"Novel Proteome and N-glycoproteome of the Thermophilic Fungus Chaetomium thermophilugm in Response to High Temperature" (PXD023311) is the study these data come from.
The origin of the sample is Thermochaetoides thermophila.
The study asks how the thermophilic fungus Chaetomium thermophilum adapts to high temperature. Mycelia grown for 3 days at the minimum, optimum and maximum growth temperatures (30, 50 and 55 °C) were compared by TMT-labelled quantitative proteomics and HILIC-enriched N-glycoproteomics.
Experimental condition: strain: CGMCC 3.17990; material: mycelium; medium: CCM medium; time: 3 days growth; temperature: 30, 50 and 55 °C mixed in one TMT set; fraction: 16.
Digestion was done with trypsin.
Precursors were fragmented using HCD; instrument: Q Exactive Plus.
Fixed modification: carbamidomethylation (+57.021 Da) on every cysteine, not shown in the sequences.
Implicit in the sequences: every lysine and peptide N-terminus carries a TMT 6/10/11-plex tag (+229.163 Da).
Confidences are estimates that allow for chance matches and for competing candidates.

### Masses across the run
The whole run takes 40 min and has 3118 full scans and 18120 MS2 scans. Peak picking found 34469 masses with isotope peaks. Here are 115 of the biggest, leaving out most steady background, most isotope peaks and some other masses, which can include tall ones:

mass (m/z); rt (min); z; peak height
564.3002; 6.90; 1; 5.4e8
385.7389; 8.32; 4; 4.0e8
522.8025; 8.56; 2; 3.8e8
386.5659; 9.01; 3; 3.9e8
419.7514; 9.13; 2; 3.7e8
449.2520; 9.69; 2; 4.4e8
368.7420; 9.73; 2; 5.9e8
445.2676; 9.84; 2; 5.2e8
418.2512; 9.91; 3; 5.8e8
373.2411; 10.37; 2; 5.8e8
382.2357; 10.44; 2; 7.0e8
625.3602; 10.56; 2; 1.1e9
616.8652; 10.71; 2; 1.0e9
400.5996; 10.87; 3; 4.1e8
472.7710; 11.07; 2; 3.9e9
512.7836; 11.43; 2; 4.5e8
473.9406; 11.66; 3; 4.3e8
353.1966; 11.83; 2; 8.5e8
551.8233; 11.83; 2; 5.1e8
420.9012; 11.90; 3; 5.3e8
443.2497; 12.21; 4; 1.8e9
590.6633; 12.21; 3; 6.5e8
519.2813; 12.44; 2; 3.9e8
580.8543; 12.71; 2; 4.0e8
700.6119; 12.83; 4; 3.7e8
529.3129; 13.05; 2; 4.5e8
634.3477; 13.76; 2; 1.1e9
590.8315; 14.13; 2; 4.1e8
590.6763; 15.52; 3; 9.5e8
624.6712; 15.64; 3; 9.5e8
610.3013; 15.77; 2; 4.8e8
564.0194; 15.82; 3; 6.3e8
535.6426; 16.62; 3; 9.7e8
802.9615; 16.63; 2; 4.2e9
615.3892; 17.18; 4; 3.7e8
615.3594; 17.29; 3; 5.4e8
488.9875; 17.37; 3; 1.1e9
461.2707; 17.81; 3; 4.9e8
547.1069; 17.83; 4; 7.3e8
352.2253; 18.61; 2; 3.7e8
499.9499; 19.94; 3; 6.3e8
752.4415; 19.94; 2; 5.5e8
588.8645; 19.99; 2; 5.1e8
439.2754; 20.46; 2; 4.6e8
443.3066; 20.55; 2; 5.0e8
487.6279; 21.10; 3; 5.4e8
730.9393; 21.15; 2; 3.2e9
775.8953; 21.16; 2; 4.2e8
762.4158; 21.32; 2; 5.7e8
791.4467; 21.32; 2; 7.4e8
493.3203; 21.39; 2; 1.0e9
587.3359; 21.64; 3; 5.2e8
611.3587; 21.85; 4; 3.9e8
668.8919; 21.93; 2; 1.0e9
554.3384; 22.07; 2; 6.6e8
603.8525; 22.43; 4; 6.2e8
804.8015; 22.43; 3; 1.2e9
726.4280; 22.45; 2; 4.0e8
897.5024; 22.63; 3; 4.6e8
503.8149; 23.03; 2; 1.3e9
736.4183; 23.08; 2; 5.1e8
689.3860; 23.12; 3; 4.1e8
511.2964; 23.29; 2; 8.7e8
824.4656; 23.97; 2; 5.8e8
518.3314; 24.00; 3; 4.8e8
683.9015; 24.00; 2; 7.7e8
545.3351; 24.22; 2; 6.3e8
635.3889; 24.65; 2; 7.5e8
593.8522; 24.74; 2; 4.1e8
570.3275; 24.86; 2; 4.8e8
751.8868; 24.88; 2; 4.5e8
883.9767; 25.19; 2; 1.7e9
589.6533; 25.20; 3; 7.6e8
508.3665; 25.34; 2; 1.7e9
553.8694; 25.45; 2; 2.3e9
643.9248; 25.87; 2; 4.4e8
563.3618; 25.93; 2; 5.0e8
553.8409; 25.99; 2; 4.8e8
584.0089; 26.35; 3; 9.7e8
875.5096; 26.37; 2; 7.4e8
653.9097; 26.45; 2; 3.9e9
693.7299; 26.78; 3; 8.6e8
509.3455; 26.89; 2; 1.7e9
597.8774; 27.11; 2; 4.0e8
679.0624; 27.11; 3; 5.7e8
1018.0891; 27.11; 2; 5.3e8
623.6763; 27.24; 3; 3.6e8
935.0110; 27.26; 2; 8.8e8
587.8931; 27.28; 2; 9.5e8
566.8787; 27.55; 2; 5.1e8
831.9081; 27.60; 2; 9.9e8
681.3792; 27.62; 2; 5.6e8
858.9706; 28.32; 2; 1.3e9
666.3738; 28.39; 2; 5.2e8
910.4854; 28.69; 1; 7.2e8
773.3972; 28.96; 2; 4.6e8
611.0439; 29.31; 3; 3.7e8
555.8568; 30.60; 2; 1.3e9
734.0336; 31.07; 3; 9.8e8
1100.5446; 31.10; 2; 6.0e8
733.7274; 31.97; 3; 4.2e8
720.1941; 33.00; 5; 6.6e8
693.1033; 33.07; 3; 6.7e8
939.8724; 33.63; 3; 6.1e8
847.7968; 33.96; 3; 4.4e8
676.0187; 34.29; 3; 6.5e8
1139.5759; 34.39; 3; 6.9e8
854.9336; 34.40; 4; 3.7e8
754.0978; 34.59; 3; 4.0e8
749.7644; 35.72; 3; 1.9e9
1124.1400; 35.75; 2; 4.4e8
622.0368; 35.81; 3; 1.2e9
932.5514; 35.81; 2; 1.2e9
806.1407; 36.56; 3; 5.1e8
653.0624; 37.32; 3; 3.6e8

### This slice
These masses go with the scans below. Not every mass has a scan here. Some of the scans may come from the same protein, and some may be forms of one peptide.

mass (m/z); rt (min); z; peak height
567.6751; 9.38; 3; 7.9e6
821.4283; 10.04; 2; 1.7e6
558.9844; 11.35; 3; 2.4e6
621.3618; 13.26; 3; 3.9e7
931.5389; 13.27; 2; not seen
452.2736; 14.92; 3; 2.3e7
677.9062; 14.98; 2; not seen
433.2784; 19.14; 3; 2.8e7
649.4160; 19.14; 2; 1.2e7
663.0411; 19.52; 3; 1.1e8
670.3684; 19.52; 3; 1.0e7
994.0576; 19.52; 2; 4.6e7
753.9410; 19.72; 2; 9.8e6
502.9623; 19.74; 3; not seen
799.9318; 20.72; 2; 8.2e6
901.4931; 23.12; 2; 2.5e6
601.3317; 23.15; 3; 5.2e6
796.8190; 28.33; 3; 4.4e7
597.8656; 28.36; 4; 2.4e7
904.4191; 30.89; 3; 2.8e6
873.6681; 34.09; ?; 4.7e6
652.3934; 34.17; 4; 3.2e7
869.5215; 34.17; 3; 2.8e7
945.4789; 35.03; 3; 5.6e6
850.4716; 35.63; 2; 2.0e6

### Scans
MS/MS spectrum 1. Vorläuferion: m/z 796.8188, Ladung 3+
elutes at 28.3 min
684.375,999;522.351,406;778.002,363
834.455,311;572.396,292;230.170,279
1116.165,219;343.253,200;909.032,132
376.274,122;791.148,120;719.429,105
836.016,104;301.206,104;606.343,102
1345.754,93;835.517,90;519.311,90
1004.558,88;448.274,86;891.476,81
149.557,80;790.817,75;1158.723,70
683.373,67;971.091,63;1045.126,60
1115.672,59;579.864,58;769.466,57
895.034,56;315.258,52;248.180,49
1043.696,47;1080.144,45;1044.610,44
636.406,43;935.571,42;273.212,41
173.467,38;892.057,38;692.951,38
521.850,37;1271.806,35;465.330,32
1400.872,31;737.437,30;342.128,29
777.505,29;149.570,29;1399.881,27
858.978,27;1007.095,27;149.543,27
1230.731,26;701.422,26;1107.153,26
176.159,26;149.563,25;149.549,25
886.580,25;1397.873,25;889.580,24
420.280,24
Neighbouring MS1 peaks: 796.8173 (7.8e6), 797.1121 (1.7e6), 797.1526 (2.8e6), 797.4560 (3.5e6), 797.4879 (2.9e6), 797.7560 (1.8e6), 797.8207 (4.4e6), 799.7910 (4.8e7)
Peak assignments: 230.170 intact tag, 273.212 a1, 301.206 b1, 376.274 y1, 420.280 a2, 448.274 b2, 465.330 y4 2+, 519.311 b3, 522.351 y5 2+, 572.396 y3, 579.864 y6 2+, 606.343 b4, 636.406 y7 2+, 692.951 y8 2+, 701.422 b5-H2O, 719.429 b5, 778.002 y10 2+, 790.817 precursor-H2O 3+, 791.148 precursor-NH3 3+, 834.455 b6, 835.517 y11 2+, 836.016 y11 2+ isotope, 891.476 b7, 892.057 y12 2+, 909.032 b13 2+, 935.571 y13 2+, 971.091 y14 2+, 1004.558 b8, 1007.095 b15 2+, 1043.696 y5, 1158.723 y6, 1230.731 b10, 1271.806 y7, 1345.754 b11
Leading candidate: AFASLN(+0.98)GLLIDNKPVK (high)

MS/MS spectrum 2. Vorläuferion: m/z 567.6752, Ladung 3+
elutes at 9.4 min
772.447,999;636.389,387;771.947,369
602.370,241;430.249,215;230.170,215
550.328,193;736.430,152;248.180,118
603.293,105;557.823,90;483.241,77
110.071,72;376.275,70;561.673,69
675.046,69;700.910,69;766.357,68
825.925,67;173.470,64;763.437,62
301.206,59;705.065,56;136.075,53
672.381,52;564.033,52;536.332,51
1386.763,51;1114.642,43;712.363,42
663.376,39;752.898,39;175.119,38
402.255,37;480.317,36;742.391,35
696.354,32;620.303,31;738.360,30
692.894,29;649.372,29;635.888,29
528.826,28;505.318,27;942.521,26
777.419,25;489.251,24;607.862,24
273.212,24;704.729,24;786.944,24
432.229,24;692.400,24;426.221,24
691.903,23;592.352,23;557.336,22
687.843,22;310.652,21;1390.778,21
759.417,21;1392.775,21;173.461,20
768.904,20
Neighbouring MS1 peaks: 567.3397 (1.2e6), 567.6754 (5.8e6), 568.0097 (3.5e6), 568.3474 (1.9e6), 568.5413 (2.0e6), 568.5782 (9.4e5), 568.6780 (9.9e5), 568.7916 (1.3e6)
Peak assignments: 230.170 intact tag, 273.212 a1, 301.206 b1, 376.275 y1, 402.255 a2, 430.249 b2, 480.317 y4 2+, 505.318 y2, 550.328 b6 2+, 561.673 precursor-H2O 3+, 602.370 y3, 636.389 y7 2+, 663.376 b8 2+, 691.903 y8-H2O 2+, 692.400 y8-NH3 2+, 700.910 y8 2+, 742.391 b5
Leading candidate: AEPSQKPEK (high)

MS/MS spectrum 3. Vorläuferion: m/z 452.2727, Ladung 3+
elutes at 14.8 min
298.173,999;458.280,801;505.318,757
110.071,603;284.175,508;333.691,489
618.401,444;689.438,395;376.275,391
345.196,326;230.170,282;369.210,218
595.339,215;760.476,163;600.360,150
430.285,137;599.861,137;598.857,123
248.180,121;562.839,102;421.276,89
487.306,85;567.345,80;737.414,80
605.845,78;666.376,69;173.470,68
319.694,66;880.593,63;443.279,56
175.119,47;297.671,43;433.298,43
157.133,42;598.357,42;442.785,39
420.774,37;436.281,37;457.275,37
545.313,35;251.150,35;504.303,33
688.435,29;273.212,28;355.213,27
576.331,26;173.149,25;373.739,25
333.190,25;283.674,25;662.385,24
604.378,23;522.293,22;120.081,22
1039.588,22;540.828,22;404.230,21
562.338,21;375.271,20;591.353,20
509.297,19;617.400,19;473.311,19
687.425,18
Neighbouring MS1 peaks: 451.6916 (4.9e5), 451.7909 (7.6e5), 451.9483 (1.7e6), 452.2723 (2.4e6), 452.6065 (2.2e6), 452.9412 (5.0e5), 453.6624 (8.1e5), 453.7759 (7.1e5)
Peak assignments: 110.071 imm H, 230.170 intact tag, 251.150 internal-LH, 298.173 b3 2+, 333.691 b4 2+, 345.196 b1, 369.210 b5 2+, 376.275 y1, 430.285 a2, 458.280 b2, 487.306 y2-H2O, 505.318 y2, 567.345 a3, 595.339 b3, 618.401 y3, 666.376 b4, 689.438 y4, 737.414 b5, 760.476 y5
Leading candidate: DLHAAIEK (high)

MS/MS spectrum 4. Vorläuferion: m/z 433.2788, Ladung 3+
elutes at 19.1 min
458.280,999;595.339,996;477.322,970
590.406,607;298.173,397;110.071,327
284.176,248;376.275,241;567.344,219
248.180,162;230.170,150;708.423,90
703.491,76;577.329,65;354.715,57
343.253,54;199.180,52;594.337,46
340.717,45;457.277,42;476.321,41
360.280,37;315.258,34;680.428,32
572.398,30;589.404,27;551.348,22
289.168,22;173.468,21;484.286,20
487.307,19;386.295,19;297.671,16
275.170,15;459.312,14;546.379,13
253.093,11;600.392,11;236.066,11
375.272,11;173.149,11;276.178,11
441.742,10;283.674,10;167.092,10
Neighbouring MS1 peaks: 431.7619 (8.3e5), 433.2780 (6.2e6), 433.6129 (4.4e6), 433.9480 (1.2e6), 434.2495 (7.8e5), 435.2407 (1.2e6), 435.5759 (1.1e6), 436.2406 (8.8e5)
Peak assignments: 110.071 imm H, 230.170 intact tag, 253.093 internal-DH, 289.168 b3-H2O 2+, 298.173 b3 2+, 315.258 a1, 343.253 b1, 354.715 b4 2+, 376.275 y1, 458.280 b2, 459.312 y2-H2O, 477.322 y2, 567.344 a3, 572.398 y3-H2O, 577.329 b3-H2O, 590.406 y3, 595.339 b3, 680.428 a4, 703.491 y4, 708.423 b4
Leading candidate: IDHLITK (high)

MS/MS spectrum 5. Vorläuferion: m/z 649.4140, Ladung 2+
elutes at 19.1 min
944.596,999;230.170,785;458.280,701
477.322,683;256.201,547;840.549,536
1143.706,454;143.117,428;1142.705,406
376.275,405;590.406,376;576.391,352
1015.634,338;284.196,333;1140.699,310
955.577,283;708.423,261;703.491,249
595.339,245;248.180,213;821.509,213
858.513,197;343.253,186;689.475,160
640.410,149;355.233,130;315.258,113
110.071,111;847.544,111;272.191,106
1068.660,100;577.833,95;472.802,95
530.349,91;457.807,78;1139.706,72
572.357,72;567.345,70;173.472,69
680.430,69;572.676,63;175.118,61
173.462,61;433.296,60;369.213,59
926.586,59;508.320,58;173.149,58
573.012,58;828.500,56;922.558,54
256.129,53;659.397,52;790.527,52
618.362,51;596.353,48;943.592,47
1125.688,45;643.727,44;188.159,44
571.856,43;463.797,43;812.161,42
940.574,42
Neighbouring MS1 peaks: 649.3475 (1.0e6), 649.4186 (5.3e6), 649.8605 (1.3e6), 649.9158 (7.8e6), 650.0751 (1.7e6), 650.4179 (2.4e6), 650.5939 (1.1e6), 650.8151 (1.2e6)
The same neutral mass as scan 4, at another charge and at about the same time. The peaks in common include scan 4's b1, b2, b3, b4, y1, y2, y3 and y4.
Peak assignments: 110.071 imm H, 230.170 intact tag, 315.258 a1, 343.253 b1, 376.275 y1, 458.280 b2, 477.322 y2, 567.345 a3, 590.406 y3, 595.339 b3, 640.410 precursor-H2O 2+, 680.430 a4, 703.491 y4, 708.423 b4, 821.509 b5, 840.549 y5, 922.558 b6, 955.577 y6
Leading candidate: IDHLITK (high)

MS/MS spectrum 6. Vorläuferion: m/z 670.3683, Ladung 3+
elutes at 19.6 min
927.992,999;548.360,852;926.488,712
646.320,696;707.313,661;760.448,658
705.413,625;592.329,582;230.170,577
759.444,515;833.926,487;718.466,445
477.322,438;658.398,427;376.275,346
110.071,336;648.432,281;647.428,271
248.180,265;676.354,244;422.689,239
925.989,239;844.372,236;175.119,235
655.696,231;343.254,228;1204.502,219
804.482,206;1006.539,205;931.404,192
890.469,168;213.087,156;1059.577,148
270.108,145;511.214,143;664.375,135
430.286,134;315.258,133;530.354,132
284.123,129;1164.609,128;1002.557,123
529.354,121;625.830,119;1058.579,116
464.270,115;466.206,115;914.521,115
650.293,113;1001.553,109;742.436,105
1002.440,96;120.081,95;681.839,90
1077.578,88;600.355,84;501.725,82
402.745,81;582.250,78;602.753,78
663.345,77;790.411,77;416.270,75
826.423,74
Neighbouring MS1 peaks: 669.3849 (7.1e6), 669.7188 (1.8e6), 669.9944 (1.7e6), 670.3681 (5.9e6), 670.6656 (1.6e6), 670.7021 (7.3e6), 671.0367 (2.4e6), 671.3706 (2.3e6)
Peak assignments: 230.170 intact tag, 315.258 a1, 343.254 b1, 376.275 y1, 430.286 b2, 477.322 y2, 529.354 b3, 530.354 y3-H2O, 548.360 y3, 625.830 y11 2+, 647.428 y4, 658.398 b4, 676.354 y12 2+, 718.466 y5, 759.444 b5, 790.411 y14 2+, 833.926 y15 2+
Leading candidate: ISVETPGSGPDAVATK + a sodium ion in place of a proton (+21.982 Da) (site open) (fairly high)

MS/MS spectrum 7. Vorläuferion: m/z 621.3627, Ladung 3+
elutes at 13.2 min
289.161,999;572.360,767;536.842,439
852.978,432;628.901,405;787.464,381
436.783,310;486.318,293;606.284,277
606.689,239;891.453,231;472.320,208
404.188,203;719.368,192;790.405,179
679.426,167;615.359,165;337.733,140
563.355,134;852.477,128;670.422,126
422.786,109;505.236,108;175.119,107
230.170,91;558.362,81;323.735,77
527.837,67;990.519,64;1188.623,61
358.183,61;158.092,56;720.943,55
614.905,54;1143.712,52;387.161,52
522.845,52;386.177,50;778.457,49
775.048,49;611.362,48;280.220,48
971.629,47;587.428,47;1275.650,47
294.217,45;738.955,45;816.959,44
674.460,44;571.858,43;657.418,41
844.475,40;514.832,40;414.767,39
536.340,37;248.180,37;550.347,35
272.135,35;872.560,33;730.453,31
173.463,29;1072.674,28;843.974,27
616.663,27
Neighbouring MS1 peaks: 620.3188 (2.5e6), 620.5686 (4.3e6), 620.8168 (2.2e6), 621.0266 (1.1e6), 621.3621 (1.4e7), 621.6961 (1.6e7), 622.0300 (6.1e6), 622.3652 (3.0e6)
Peak assignments: 158.092 y1-NH3, 175.119 y1, 230.170 intact tag, 272.135 y3-NH3, 289.161 y3, 294.217 b1 2+, 337.733 b2 2+, 386.177 y4-H2O, 387.161 y4-NH3, 404.188 y4, 436.783 b4 2+, 486.318 b5 2+, 505.236 y5, 527.837 b6-H2O 2+, 536.842 b6 2+, 563.355 b7-H2O 2+, 572.360 b7 2+, 587.428 b1, 606.284 y6, 615.359 precursor-H2O 3+, 628.901 b8 2+, 670.422 b9-H2O 2+, 674.460 b2, 679.426 b9 2+, 719.368 y7, 720.943 b10-H2O 2+, 778.457 b11-H2O 2+, 787.464 b11 2+, 790.405 y8, 872.560 b4, 891.453 y9, 971.629 b5, 990.519 y10, 1072.674 b6, 1143.712 b7, 1188.623 y12, 1275.650 y13
Leading candidate: KSPTVTAITTN(+0.98)GGR (high)

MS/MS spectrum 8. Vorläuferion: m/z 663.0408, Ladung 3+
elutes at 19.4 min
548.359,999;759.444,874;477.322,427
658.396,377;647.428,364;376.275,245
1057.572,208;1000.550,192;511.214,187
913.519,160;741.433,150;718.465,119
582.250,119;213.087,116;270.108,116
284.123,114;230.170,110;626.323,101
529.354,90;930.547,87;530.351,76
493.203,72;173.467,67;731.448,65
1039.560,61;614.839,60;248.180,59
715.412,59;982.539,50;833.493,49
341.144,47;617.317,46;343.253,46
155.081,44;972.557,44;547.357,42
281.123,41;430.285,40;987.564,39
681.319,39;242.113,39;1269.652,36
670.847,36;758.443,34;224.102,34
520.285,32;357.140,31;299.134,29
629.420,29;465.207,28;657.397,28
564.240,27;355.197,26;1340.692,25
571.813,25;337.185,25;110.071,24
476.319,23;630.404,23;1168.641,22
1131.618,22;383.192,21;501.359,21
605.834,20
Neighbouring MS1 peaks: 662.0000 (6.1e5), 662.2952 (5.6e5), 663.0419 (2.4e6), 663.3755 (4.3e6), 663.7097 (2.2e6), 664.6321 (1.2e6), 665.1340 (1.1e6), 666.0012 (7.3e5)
Relative to scan 6, the neutral mass is about 21.98 Da lighter. Recurring here: scan 6's b3, b4, b5, y1, y2, y3, y4 and y5. Moved by the same mass, divided by the ion's charge: scan 6's y11 2+ to 614.839.
Peak assignments: 155.081 internal-PG, 213.087 internal-PD, 224.102 internal-PGS-H2O, 230.170 intact tag, 242.113 internal-PGS, 270.108 internal-GPD, 284.123 internal-PDA, 299.134 internal-PGSG, 341.144 internal-GPDA, 343.253 b1, 357.140 internal-SGPD, 376.275 y1, 383.192 internal-PDAV, 430.285 b2, 477.322 y2, 501.359 a3, 511.214 internal-PGSGPD, 529.354 b3, 530.351 y3-H2O, 548.359 y3, 605.834 y11-H2O 2+, 614.839 y11 2+, 629.420 y4-H2O, 630.404 y4-NH3, 647.428 y4, 658.396 b4, 718.465 y5, 731.448 a5, 741.433 b5-H2O, 759.444 b5, 833.493 y6, 913.519 b7, 930.547 y7, 972.557 a8, 982.539 b8-H2O, 987.564 y8, 1000.550 b8, 1039.560 b9-H2O, 1057.572 b9, 1131.618 y10, 1269.652 b11, 1340.692 b12
Leading candidate: ISVETPGSGPDAVATK (high)

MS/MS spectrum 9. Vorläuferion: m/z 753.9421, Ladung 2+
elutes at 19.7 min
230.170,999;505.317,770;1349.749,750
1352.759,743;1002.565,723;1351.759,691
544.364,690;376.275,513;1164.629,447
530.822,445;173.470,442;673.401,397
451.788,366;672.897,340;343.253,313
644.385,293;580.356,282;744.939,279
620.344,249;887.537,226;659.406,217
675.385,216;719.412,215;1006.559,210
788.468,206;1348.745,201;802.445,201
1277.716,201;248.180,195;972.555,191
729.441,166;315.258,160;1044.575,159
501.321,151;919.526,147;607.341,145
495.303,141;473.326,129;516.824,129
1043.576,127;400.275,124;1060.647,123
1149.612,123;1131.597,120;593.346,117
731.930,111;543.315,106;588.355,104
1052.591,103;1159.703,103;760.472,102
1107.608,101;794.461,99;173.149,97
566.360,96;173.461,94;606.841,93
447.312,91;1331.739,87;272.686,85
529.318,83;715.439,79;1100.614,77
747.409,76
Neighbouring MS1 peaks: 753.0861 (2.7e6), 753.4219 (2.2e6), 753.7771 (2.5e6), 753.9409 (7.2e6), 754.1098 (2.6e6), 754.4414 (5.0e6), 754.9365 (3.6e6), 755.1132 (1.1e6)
Peak assignments: 230.170 intact tag, 315.258 a1, 343.253 b1, 376.275 y1, 400.275 b2, 473.326 a3, 501.321 b3, 505.317 y2, 588.355 b4, 620.344 y3, 675.385 b5, 719.412 y4, 744.939 precursor-H2O 2+, 760.472 a6, 788.468 b6, 887.537 b7, 919.526 y6, 1002.565 b8, 1006.559 y7, 1107.608 y8, 1131.597 b9, 1164.629 y9
Leading candidate: LGTSSIVDEK (high)

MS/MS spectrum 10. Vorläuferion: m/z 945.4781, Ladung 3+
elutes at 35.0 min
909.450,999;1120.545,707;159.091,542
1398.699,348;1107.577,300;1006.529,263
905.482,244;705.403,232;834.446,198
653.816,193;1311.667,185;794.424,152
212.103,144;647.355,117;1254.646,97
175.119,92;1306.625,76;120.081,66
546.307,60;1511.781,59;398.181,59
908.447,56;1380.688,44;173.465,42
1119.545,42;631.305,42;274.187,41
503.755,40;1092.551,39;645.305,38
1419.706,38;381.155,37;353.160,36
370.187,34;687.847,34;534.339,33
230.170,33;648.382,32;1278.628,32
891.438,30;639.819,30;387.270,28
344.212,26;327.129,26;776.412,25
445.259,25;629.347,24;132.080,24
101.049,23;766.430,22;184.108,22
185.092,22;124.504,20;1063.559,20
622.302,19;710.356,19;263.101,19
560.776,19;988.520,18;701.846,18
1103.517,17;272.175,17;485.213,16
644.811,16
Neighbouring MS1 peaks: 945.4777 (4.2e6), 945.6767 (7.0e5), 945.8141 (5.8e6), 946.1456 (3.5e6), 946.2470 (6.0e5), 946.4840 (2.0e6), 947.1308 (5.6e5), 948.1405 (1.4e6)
Peak assignments: no ion series assigned
Leading candidate: no reliable match

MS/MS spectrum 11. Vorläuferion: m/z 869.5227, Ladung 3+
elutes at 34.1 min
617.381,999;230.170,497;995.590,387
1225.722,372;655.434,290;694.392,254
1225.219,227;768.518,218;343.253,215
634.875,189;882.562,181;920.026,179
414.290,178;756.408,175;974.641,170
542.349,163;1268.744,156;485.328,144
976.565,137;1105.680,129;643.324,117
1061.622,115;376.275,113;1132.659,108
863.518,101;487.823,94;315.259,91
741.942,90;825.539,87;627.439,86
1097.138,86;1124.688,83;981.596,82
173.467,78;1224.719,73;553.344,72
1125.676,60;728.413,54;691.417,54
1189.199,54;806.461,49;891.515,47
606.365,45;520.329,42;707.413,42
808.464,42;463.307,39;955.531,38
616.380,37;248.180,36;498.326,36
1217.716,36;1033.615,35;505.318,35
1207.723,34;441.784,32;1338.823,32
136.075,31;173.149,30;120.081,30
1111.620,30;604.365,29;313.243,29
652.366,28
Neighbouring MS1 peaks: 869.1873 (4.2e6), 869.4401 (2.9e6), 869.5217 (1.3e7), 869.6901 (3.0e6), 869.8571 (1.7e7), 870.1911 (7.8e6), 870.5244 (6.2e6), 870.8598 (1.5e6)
Peak assignments: 136.075 imm Y, 230.170 intact tag, 315.259 a1, 343.253 b1, 376.275 y1, 414.290 b2, 463.307 y2, 485.328 b3, 487.823 y5 2+, 520.329 y3, 542.349 b4, 553.344 y6 2+, 617.381 y4, 627.439 a5, 634.875 y7 2+, 652.366 internal-YMK, 655.434 b5, 691.417 y8 2+, 741.942 y9 2+, 768.518 b6, 806.461 y10 2+, 825.539 b7, 863.518 precursor-H2O 3+, 882.562 b8, 891.515 y12 2+, 920.026 y13 2+, 974.641 y5, 976.565 y14 2+, 995.590 b15 2+, 1061.622 y16 2+, 1097.138 y17 2+, 1105.680 y6, 1124.688 b10, 1132.659 y18 2+, 1207.723 b11-H2O, 1268.744 y7, 1338.823 b12
Leading candidate: LAAGILGGLETIYMKPGSK (high)

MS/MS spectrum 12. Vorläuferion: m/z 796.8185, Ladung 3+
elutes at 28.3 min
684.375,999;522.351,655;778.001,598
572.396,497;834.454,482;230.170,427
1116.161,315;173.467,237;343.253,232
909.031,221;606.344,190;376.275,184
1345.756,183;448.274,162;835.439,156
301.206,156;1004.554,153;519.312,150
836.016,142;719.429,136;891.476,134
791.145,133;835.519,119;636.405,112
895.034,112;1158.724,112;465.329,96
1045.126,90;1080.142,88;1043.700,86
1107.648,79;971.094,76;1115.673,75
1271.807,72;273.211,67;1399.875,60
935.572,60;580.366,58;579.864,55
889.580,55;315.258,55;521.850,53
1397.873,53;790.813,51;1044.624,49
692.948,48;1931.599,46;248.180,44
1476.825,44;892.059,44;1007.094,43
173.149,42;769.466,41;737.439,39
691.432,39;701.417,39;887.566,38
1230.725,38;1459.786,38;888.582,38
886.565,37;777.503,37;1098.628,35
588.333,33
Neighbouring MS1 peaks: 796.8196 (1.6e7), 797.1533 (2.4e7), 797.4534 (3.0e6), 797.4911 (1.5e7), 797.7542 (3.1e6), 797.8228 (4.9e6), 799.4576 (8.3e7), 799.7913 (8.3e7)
The same precursor as scan 1 and at about the same time. Shared peaks include scan 1's y7, y7 2+, y8 2+, y10 2+, y11 2+, y12 2+, y13 2+ and y14 2+.
Peak assignments: 230.170 intact tag, 273.211 a1, 301.206 b1, 376.275 y1, 448.274 b2, 465.329 y4 2+, 519.312 b3, 522.351 y5 2+, 572.396 y3, 579.864 y6 2+, 580.366 y6 2+ isotope, 588.333 b4-H2O, 606.344 b4, 636.405 y7 2+, 691.432 a5, 692.948 y8 2+, 701.417 b5-H2O, 719.429 b5, 778.001 y10 2+, 790.813 precursor-H2O 3+, 791.145 precursor-NH3 3+, 834.454 b6, 835.519 y11 2+, 836.016 y11 2+ isotope, 891.476 b7, 892.059 y12 2+, 909.031 b13 2+, 935.572 y13 2+, 971.094 y14 2+, 1004.554 b8, 1007.094 b15 2+, 1043.700 y5, 1044.624 y15 2+, 1045.126 y15 2+ isotope, 1158.724 y6, 1230.725 b10, 1271.807 y7, 1345.756 b11, 1459.786 b12
Leading candidate: AFASLN(+0.98)GLLIDNKPVK (high)

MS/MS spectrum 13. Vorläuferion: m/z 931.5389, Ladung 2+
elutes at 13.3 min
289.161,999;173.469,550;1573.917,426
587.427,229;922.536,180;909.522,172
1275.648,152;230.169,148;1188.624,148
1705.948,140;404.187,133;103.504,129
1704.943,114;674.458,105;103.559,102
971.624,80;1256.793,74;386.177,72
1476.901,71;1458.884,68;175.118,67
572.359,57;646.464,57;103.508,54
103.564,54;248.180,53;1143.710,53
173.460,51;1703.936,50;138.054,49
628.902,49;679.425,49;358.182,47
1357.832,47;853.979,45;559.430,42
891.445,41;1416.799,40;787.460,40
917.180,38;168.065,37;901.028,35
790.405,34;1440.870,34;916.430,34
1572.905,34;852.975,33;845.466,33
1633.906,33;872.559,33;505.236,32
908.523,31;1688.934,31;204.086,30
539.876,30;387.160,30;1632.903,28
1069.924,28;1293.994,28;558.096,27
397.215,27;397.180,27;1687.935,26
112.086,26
Same neutral mass as scan 7, at another charge and at about the same time. Recurring here: scan 7's y1, y3, y4, y5, y8, y9, y12 and y13.
Peak assignments: 112.086 imm R-NH3, 175.118 y1, 230.169 intact tag, 289.161 y3, 386.177 y4-H2O, 387.160 y4-NH3, 404.187 y4, 505.236 y5, 559.430 a1, 572.359 b7 2+, 587.427 b1, 628.902 b8 2+, 646.464 a2, 674.458 b2, 679.425 b9 2+, 787.460 b11 2+, 790.405 y8, 872.559 b4, 891.445 y9, 922.536 precursor-H2O 2+, 971.624 b5, 1143.710 b7, 1188.624 y12, 1256.793 b8, 1275.648 y13, 1357.832 b9, 1440.870 b10-H2O, 1458.884 b10, 1573.917 b11
Leading candidate: KSPTVTAITTN(+0.98)GGR (high)

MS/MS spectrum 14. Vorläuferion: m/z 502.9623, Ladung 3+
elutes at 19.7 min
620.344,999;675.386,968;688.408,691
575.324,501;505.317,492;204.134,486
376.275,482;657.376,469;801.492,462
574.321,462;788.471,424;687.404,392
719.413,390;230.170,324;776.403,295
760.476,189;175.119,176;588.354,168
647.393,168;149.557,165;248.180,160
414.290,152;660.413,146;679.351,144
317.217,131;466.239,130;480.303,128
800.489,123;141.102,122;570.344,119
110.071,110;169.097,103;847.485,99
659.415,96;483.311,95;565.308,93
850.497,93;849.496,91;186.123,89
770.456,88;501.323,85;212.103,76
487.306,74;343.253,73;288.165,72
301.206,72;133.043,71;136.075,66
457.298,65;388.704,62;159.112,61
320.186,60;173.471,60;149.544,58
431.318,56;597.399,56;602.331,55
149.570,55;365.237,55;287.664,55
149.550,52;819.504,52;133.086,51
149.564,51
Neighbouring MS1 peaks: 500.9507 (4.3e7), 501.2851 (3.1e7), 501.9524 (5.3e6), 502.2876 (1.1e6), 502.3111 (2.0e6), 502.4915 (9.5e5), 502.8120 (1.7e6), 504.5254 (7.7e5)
The same neutral mass as scan 9, at another charge and at about the same time. Recurring here: scan 9's b3, b4, b5, b6, y1, y2, y3 and y4.
Peak assignments: 230.170 intact tag, 343.253 b1, 376.275 y1, 483.311 b3-H2O, 487.306 y2-H2O, 501.323 b3, 505.317 y2, 570.344 b4-H2O, 588.354 b4, 602.331 y3-H2O, 620.344 y3, 647.393 a5, 657.376 b5-H2O, 675.386 b5, 719.413 y4, 760.476 a6, 770.456 b6-H2O, 788.471 b6
Leading candidate: LGTSSIVDEK (high)

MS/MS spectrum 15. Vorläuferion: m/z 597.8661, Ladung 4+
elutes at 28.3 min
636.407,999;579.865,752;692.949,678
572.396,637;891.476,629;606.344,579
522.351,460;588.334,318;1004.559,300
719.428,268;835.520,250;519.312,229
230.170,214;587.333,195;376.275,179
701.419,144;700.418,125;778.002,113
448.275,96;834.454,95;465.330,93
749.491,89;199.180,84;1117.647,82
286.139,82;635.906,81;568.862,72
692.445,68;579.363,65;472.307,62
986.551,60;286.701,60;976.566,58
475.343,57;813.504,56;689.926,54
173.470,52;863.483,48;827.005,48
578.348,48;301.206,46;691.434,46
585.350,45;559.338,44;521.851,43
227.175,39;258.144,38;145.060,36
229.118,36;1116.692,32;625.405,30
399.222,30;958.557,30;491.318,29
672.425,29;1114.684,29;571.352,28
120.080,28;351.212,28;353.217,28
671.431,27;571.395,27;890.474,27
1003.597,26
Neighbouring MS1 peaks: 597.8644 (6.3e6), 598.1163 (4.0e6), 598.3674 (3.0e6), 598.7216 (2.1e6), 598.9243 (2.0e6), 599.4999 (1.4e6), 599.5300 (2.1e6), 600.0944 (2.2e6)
The same neutral mass as scan 1, in a different charge state and at about the same time. The peaks in common include scan 1's y3, y4 2+, y5 2+, y6 2+, y7 2+, y8 2+, y10 2+ and y11 2+.
Peak assignments: 120.080 imm F, 199.180 internal-LL-CO, 227.175 internal-LL, 229.118 internal-LN(+0.98), 230.170 intact tag, 286.139 internal-LN(+0.98)G, 286.701 y3 2+, 301.206 b1, 376.275 y1, 399.222 internal-LN(+0.98)GL, 448.275 b2, 465.330 y4 2+, 472.307 internal-NK, 475.343 y2, 491.318 a3, 519.312 b3, 522.351 y5 2+, 571.352 y6-NH3 2+, 572.396 y3, 578.348 a4, 579.865 y6 2+, 587.333 internal-DNK, 588.334 b4-H2O, 606.344 b4, 636.407 y7 2+, 691.434 a5, 692.949 y8 2+, 700.418 internal-IDNK, 701.419 b5-H2O, 719.428 b5, 749.491 y9 2+, 778.002 y10 2+, 827.005 y11-NH3 2+, 834.454 b6, 835.520 y11 2+, 863.483 a7, 891.476 b7, 976.566 a8, 986.551 b8-H2O, 1004.559 b8, 1117.647 b9
Leading candidate: AFASLN(+0.98)GLLIDNKPVK (high)

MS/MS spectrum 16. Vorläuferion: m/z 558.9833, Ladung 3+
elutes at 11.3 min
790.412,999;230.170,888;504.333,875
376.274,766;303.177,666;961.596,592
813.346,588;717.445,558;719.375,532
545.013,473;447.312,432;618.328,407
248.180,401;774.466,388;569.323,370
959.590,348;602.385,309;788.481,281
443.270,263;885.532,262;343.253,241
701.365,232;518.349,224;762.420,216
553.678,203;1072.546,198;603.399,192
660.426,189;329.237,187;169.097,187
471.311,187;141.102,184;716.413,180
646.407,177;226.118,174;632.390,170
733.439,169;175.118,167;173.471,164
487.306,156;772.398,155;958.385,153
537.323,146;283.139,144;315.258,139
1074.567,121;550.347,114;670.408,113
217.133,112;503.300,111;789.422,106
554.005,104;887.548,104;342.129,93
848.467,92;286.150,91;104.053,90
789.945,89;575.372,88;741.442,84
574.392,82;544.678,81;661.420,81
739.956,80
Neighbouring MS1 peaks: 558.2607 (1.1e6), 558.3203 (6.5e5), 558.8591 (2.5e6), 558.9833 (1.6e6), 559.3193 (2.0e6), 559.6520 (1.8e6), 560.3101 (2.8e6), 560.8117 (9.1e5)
Peak assignments: 226.118 internal-PAG, 230.170 intact tag, 283.139 internal-PAGG, 376.274 y1, 443.270 y7 2+, 487.306 y2-NH3, 503.300 b3, 504.333 y2, 603.399 y3, 618.328 b4, 660.426 y4, 701.365 b5-H2O, 717.445 y5, 719.375 b5, 762.420 a6, 772.398 b6-H2O, 788.481 y6, 790.412 b6, 885.532 y7, 1072.546 b10
Leading candidate: ATTN(+0.98)TAPAGGVQK (high)

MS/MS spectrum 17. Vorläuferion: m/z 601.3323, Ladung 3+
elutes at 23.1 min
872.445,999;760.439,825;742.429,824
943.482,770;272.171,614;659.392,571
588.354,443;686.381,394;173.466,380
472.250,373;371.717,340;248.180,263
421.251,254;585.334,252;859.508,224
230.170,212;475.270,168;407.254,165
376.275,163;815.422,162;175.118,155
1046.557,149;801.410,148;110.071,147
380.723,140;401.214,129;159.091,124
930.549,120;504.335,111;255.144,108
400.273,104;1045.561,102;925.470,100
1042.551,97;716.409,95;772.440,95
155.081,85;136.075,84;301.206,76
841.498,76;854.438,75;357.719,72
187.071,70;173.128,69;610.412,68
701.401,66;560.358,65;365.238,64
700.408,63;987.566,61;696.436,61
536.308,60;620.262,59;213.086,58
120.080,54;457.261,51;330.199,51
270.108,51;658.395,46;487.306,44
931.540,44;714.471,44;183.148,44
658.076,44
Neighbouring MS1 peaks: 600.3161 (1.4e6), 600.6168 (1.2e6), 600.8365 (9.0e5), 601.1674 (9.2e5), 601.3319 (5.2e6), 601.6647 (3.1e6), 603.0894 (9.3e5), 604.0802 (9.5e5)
Peak assignments: 175.118 y1, 187.071 internal-GE, 230.170 intact tag, 255.144 y2-NH3, 272.171 y2, 401.214 y3, 457.261 b3-H2O, 472.250 y4, 475.270 b3, 560.358 a4, 585.334 y5, 588.354 b4, 659.392 b5, 686.381 y6, 742.429 b6-H2O, 760.439 b6, 815.422 y7, 841.498 b7-H2O, 854.438 y8-H2O, 859.508 b7, 872.445 y8, 925.470 y9-H2O, 930.549 b8, 943.482 y9, 987.566 b9, 1042.551 y10
Leading candidate: SGTLATVAGETLAEPR (high)

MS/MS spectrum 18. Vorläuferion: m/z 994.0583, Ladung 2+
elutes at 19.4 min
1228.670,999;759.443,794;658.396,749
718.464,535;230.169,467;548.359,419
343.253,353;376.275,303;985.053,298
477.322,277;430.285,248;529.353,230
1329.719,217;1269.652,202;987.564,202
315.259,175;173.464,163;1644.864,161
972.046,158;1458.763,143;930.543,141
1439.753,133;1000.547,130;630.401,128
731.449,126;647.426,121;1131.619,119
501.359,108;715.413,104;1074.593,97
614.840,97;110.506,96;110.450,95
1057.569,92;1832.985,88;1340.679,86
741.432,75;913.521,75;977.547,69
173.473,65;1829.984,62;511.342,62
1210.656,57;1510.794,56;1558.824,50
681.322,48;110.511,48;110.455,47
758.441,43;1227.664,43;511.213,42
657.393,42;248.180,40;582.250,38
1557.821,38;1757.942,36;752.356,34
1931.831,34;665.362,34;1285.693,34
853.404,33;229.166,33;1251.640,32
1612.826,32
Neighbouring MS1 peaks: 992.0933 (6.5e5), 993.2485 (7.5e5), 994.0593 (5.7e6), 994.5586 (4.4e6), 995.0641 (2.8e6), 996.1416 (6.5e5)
The same neutral mass as scan 8, at another charge and at about the same time. Shared peaks include scan 8's y2, y3, y4, y5, y7, y8, y10 and y11 2+.
Peak assignments: 230.169 intact tag, 315.259 a1, 343.253 b1, 376.275 y1, 430.285 b2, 477.322 y2, 501.359 a3, 511.213 internal-PGSGPD, 511.342 b3-H2O, 529.353 b3, 548.359 y3, 614.840 y11 2+, 630.401 y4-NH3, 647.426 y4, 658.396 b4, 665.362 y12 2+, 718.464 y5, 731.449 a5, 741.432 b5-H2O, 759.443 b5, 913.521 b7, 930.543 y7, 985.053 precursor-H2O 2+, 987.564 y8, 1000.547 b8, 1057.569 b9, 1074.593 y9, 1131.619 y10, 1210.656 y11-H2O, 1228.670 y11, 1251.640 b11-H2O, 1269.652 b11, 1329.719 y12, 1340.679 b12, 1439.753 b13, 1458.763 y13, 1510.794 b14, 1557.821 y14, 1558.824 y14 isotope, 1644.864 y15
Leading candidate: ISVETPGSGPDAVATK (high)

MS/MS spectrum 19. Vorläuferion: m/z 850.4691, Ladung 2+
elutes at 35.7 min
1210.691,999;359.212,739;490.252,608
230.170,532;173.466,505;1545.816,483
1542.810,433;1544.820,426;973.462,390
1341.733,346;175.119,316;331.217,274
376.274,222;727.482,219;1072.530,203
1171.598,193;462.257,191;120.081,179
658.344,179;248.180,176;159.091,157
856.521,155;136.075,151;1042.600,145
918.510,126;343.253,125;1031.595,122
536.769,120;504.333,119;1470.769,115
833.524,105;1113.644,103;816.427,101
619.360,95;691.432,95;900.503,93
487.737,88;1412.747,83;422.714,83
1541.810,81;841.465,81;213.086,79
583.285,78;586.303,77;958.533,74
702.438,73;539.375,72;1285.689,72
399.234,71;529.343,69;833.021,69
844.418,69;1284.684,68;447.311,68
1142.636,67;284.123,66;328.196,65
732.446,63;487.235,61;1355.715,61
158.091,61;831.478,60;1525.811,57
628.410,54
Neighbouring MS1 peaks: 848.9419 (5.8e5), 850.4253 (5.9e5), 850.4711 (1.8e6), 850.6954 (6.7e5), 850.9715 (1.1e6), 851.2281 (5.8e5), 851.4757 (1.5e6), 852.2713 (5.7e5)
Peak assignments: 158.091 y1-NH3, 159.091 imm W, 175.119 y1, 230.170 intact tag, 328.196 y3-NH3, 331.217 a1, 359.212 b1, 399.234 y4-NH3, 462.257 a2, 490.252 b2, 529.343 y5, 583.285 internal-PAWEV, 628.410 y6, 658.344 b4, 727.482 y7, 816.427 a5, 841.465 precursor-H2O 2+, 844.418 b5, 856.521 y8, 973.462 b6, 1042.600 y9, 1072.530 b7, 1113.644 y10, 1171.598 b8, 1210.691 y11, 1284.684 b9, 1285.689 b9 isotope, 1341.733 y12, 1355.715 b10, 1412.747 b11, 1525.811 b12
Leading candidate: EMPAWEVVLAGLR (high)

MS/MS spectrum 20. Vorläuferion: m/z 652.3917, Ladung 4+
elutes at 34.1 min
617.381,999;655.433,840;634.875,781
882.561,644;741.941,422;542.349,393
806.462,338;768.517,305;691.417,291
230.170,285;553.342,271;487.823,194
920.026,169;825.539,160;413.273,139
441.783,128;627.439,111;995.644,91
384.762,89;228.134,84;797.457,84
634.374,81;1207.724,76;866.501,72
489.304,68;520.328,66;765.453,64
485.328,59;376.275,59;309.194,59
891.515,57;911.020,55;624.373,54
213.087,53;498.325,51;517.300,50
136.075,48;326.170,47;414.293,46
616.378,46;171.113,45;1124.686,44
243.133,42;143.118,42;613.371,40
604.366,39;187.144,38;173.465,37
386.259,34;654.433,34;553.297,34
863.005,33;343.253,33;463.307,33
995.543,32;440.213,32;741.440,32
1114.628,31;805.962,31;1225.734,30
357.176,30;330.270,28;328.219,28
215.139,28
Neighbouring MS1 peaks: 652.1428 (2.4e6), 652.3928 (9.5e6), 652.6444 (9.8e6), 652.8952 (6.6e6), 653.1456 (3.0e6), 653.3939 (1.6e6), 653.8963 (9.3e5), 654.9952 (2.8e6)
Same neutral mass as scan 11, at another charge and at about the same time. Recurring here: scan 11's y5 2+, y6 2+, y7 2+, y8 2+, y9 2+, y10 2+, y12 2+ and y13 2+.
Peak assignments: 136.075 imm Y, 143.118 internal-GI-CO, 171.113 internal-GI, 187.144 internal-TI-CO, 215.139 internal-TI, 228.134 internal-LGG, 230.170 intact tag, 243.133 internal-LE, 309.194 y4 2+, 343.253 b1, 357.176 internal-GGLE, 376.275 y1, 414.293 b2, 463.307 y2, 485.328 b3, 487.823 y5 2+, 489.304 internal-MK, 520.328 y3, 542.349 b4, 553.342 y6 2+, 617.381 y4, 627.439 a5, 634.875 y7 2+, 655.433 b5, 691.417 y8 2+, 741.941 y9 2+, 765.453 internal-IYMK, 768.517 b6, 797.457 y10-H2O 2+, 806.462 y10 2+, 825.539 b7, 863.005 y11 2+, 882.561 b8, 891.515 y12 2+, 911.020 y13-H2O 2+, 920.026 y13 2+, 995.644 b9, 1124.686 b10, 1207.724 b11-H2O, 1225.734 b11
Leading candidate: LAAGILGGLETIYMKPGSK (high)

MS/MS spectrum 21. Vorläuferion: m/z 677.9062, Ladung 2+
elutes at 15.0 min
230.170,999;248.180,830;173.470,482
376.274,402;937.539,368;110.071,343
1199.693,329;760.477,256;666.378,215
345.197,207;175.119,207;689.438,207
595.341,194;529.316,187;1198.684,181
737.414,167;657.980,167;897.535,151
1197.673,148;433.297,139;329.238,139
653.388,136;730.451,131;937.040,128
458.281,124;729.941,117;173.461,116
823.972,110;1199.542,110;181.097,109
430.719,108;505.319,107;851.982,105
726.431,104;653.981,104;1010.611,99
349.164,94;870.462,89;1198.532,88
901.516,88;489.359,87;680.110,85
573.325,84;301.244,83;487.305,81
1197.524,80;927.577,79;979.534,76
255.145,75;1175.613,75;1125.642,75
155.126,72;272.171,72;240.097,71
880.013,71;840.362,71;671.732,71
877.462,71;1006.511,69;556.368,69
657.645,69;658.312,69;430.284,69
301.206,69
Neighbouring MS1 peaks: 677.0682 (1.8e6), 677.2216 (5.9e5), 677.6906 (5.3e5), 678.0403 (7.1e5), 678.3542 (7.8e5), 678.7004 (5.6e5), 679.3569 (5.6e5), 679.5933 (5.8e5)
Same neutral mass as scan 3, at another charge and at about the same time. Shared peaks include scan 3's b2, b3, b4, b5, y1, y2, y4 and y5.
Peak assignments: 110.071 imm H, 230.170 intact tag, 345.197 b1, 376.274 y1, 430.284 a2, 458.281 b2, 487.305 y2-H2O, 505.319 y2, 595.341 b3, 666.378 b4, 689.438 y4, 737.414 b5, 760.477 y5, 897.535 y6, 979.534 b7, 1010.611 y7
Leading candidate: DLHAAIEK (high)

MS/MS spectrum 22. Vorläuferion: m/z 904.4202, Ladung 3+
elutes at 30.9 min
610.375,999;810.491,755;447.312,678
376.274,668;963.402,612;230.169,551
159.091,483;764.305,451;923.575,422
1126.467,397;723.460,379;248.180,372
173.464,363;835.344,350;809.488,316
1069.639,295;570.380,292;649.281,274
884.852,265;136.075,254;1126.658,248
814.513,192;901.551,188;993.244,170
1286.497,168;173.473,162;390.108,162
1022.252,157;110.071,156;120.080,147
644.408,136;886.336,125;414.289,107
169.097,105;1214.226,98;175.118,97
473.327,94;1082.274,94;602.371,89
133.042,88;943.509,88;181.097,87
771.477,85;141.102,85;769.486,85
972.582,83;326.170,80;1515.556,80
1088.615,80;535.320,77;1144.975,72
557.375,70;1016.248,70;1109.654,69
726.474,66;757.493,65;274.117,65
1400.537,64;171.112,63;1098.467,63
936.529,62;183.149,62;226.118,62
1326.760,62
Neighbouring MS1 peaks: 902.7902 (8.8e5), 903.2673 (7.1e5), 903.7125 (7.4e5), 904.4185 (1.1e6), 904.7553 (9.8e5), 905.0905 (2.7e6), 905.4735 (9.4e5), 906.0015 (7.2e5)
Peak assignments: 133.042 imm C(cam), 136.075 imm Y, 159.091 imm W, 230.169 intact tag, 274.117 internal-SW, 376.274 y1, 390.108 internal-CGGD, 447.312 y2, 610.375 y3, 649.281 b4, 723.460 y4, 764.305 b5, 810.491 y5, 835.344 b6, 923.575 y6, 963.402 b7, 1098.467 a8, 1109.654 y7, 1126.467 b8, 1286.497 b9, 1400.537 b11, 1515.556 b12
Leading candidate: CSGDN(+0.98)AQYCGGDSWLSLYAK (high)

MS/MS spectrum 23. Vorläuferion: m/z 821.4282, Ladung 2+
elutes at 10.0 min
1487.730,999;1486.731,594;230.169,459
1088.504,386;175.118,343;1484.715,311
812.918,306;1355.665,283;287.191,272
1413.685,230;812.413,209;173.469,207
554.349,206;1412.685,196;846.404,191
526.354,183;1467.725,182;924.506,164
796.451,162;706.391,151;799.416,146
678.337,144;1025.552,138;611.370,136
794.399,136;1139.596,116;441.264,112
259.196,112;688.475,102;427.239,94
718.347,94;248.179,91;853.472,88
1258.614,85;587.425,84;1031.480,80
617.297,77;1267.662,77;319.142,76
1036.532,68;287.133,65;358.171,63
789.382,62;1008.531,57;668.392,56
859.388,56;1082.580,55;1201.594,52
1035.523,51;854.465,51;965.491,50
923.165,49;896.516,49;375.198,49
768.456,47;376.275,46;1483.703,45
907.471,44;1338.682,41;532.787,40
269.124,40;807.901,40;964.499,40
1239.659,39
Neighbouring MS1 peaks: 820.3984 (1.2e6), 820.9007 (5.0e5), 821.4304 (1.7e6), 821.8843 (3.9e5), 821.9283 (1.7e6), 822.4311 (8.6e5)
Peak assignments: 175.118 y1, 230.169 intact tag, 259.196 a1, 287.133 y2-NH3, 287.191 b1, 358.171 y3-NH3, 375.198 y3, 441.264 b3, 526.354 a4, 554.349 b4, 611.370 b5, 617.297 y6, 668.392 b6, 678.337 y15 2+, 718.347 y7, 768.456 a7, 789.382 y8, 796.451 b7, 812.413 precursor-H2O 2+, 812.918 precursor-NH3 2+, 846.404 y9, 853.472 b8, 896.516 a9, 907.471 b9-NH3, 924.506 b9, 1008.531 b10-NH3, 1025.552 b10, 1031.480 y11, 1082.580 b11, 1088.504 y12, 1139.596 b12, 1201.594 y13, 1239.659 a13, 1258.614 y14, 1267.662 b13, 1338.682 b14, 1355.665 y15, 1467.725 b15
Leading candidate: GPGLGGQGATGGQAER (high)

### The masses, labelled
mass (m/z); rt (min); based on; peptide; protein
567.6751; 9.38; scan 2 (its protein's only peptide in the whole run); AEPSQKPEK; D-arabinitol dehydrogenase-like protein (G0S1E7) (rests on one peptide)
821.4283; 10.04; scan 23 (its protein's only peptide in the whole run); GPGLGGQGATGGQAER; non-specific serine/threonine protein kinase (G0SDV7) (rests on one peptide)
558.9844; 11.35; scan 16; ATTN(+0.98)TAPAGGVQK; Putative RNA annealing protein (G0RY68)
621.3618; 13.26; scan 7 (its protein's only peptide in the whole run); KSPTVTAITTN(+0.98)GGR; Small conjugating protein ligase-like protein (G0S0C2) (rests on one peptide)
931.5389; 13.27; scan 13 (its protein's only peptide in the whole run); KSPTVTAITTN(+0.98)GGR; Small conjugating protein ligase-like protein (G0S0C2) (rests on one peptide)
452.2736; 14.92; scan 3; DLHAAIEK; 26S proteasome regulatory subunit rpn5-like protein (G0S1L4)
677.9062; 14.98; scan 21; DLHAAIEK; 26S proteasome regulatory subunit rpn5-like protein (G0S1L4)
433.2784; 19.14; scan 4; IDHLITK; 26S proteasome regulatory subunit rpn5-like protein (G0S1L4)
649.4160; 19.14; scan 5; IDHLITK; 26S proteasome regulatory subunit rpn5-like protein (G0S1L4)
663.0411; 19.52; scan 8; ISVETPGSGPDAVATK; rRNA 2'-O-methyltransferase fibrillarin (G0SGY2)
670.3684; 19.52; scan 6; ISVETPGSGPDAVATK + a sodium ion in place of a proton (+21.982 Da) (site open); rRNA 2'-O-methyltransferase fibrillarin (G0SGY2)
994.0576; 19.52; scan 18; ISVETPGSGPDAVATK; rRNA 2'-O-methyltransferase fibrillarin (G0SGY2)
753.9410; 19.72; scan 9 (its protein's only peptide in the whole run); LGTSSIVDEK; Glutamate 5-kinase-like protein (G0S436) (rests on one peptide)
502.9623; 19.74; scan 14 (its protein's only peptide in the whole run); LGTSSIVDEK; Glutamate 5-kinase-like protein (G0S436) (rests on one peptide)
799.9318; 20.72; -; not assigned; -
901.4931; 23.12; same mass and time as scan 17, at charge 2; SGTLATVAGETLAEPR; Copper-exporting ATPase-like protein (G0S8T9)
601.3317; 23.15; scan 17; SGTLATVAGETLAEPR; Copper-exporting ATPase-like protein (G0S8T9)
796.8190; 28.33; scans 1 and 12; AFASLN(+0.98)GLLIDNKPVK; Putative RNA annealing protein (G0RY68)
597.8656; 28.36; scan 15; AFASLN(+0.98)GLLIDNKPVK; Putative RNA annealing protein (G0RY68)
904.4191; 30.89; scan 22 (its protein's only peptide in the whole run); CSGDN(+0.98)AQYCGGDSWLSLYAK; WSC domain-containing protein (G0S7P0) (rests on one peptide)
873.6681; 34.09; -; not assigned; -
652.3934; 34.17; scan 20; LAAGILGGLETIYMKPGSK; rRNA 2'-O-methyltransferase fibrillarin (G0SGY2)
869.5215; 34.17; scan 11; LAAGILGGLETIYMKPGSK; rRNA 2'-O-methyltransferase fibrillarin (G0SGY2)
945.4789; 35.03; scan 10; not assigned; -
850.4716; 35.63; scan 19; EMPAWEVVLAGLR; Copper-exporting ATPase-like protein (G0S8T9)

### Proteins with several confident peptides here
- Scans 1, 12, 15 and 16: 2 peptides of Putative RNA annealing protein (CTHT_0005620, G0RY68, Chaetomium thermophilum). These scans cover residues 33-45 and 155-170 of its 277 residues.
- Scans 3, 4, 5 and 21: 2 peptides of 26S proteasome regulatory subunit rpn5-like protein (CTHT_0014020, G0S1L4, Chaetomium thermophilum). These scans cover residues 30-37 and 463-469 of its 493 residues.
- Scans 6, 8, 11, 18 and 20: 2 peptides of rRNA 2'-O-methyltransferase fibrillarin (CTHT_0067980, G0SGY2, Chaetomium thermophilum). These scans cover residues 109-124 and 137-155 of its 313 residues.
- Scans 17 and 19: 2 peptides of Copper-exporting ATPase-like protein (CTHT_0043360, G0S8T9, Chaetomium thermophilum). These scans cover residues 1873-1885 and 1901-1916 of its 2003 residues.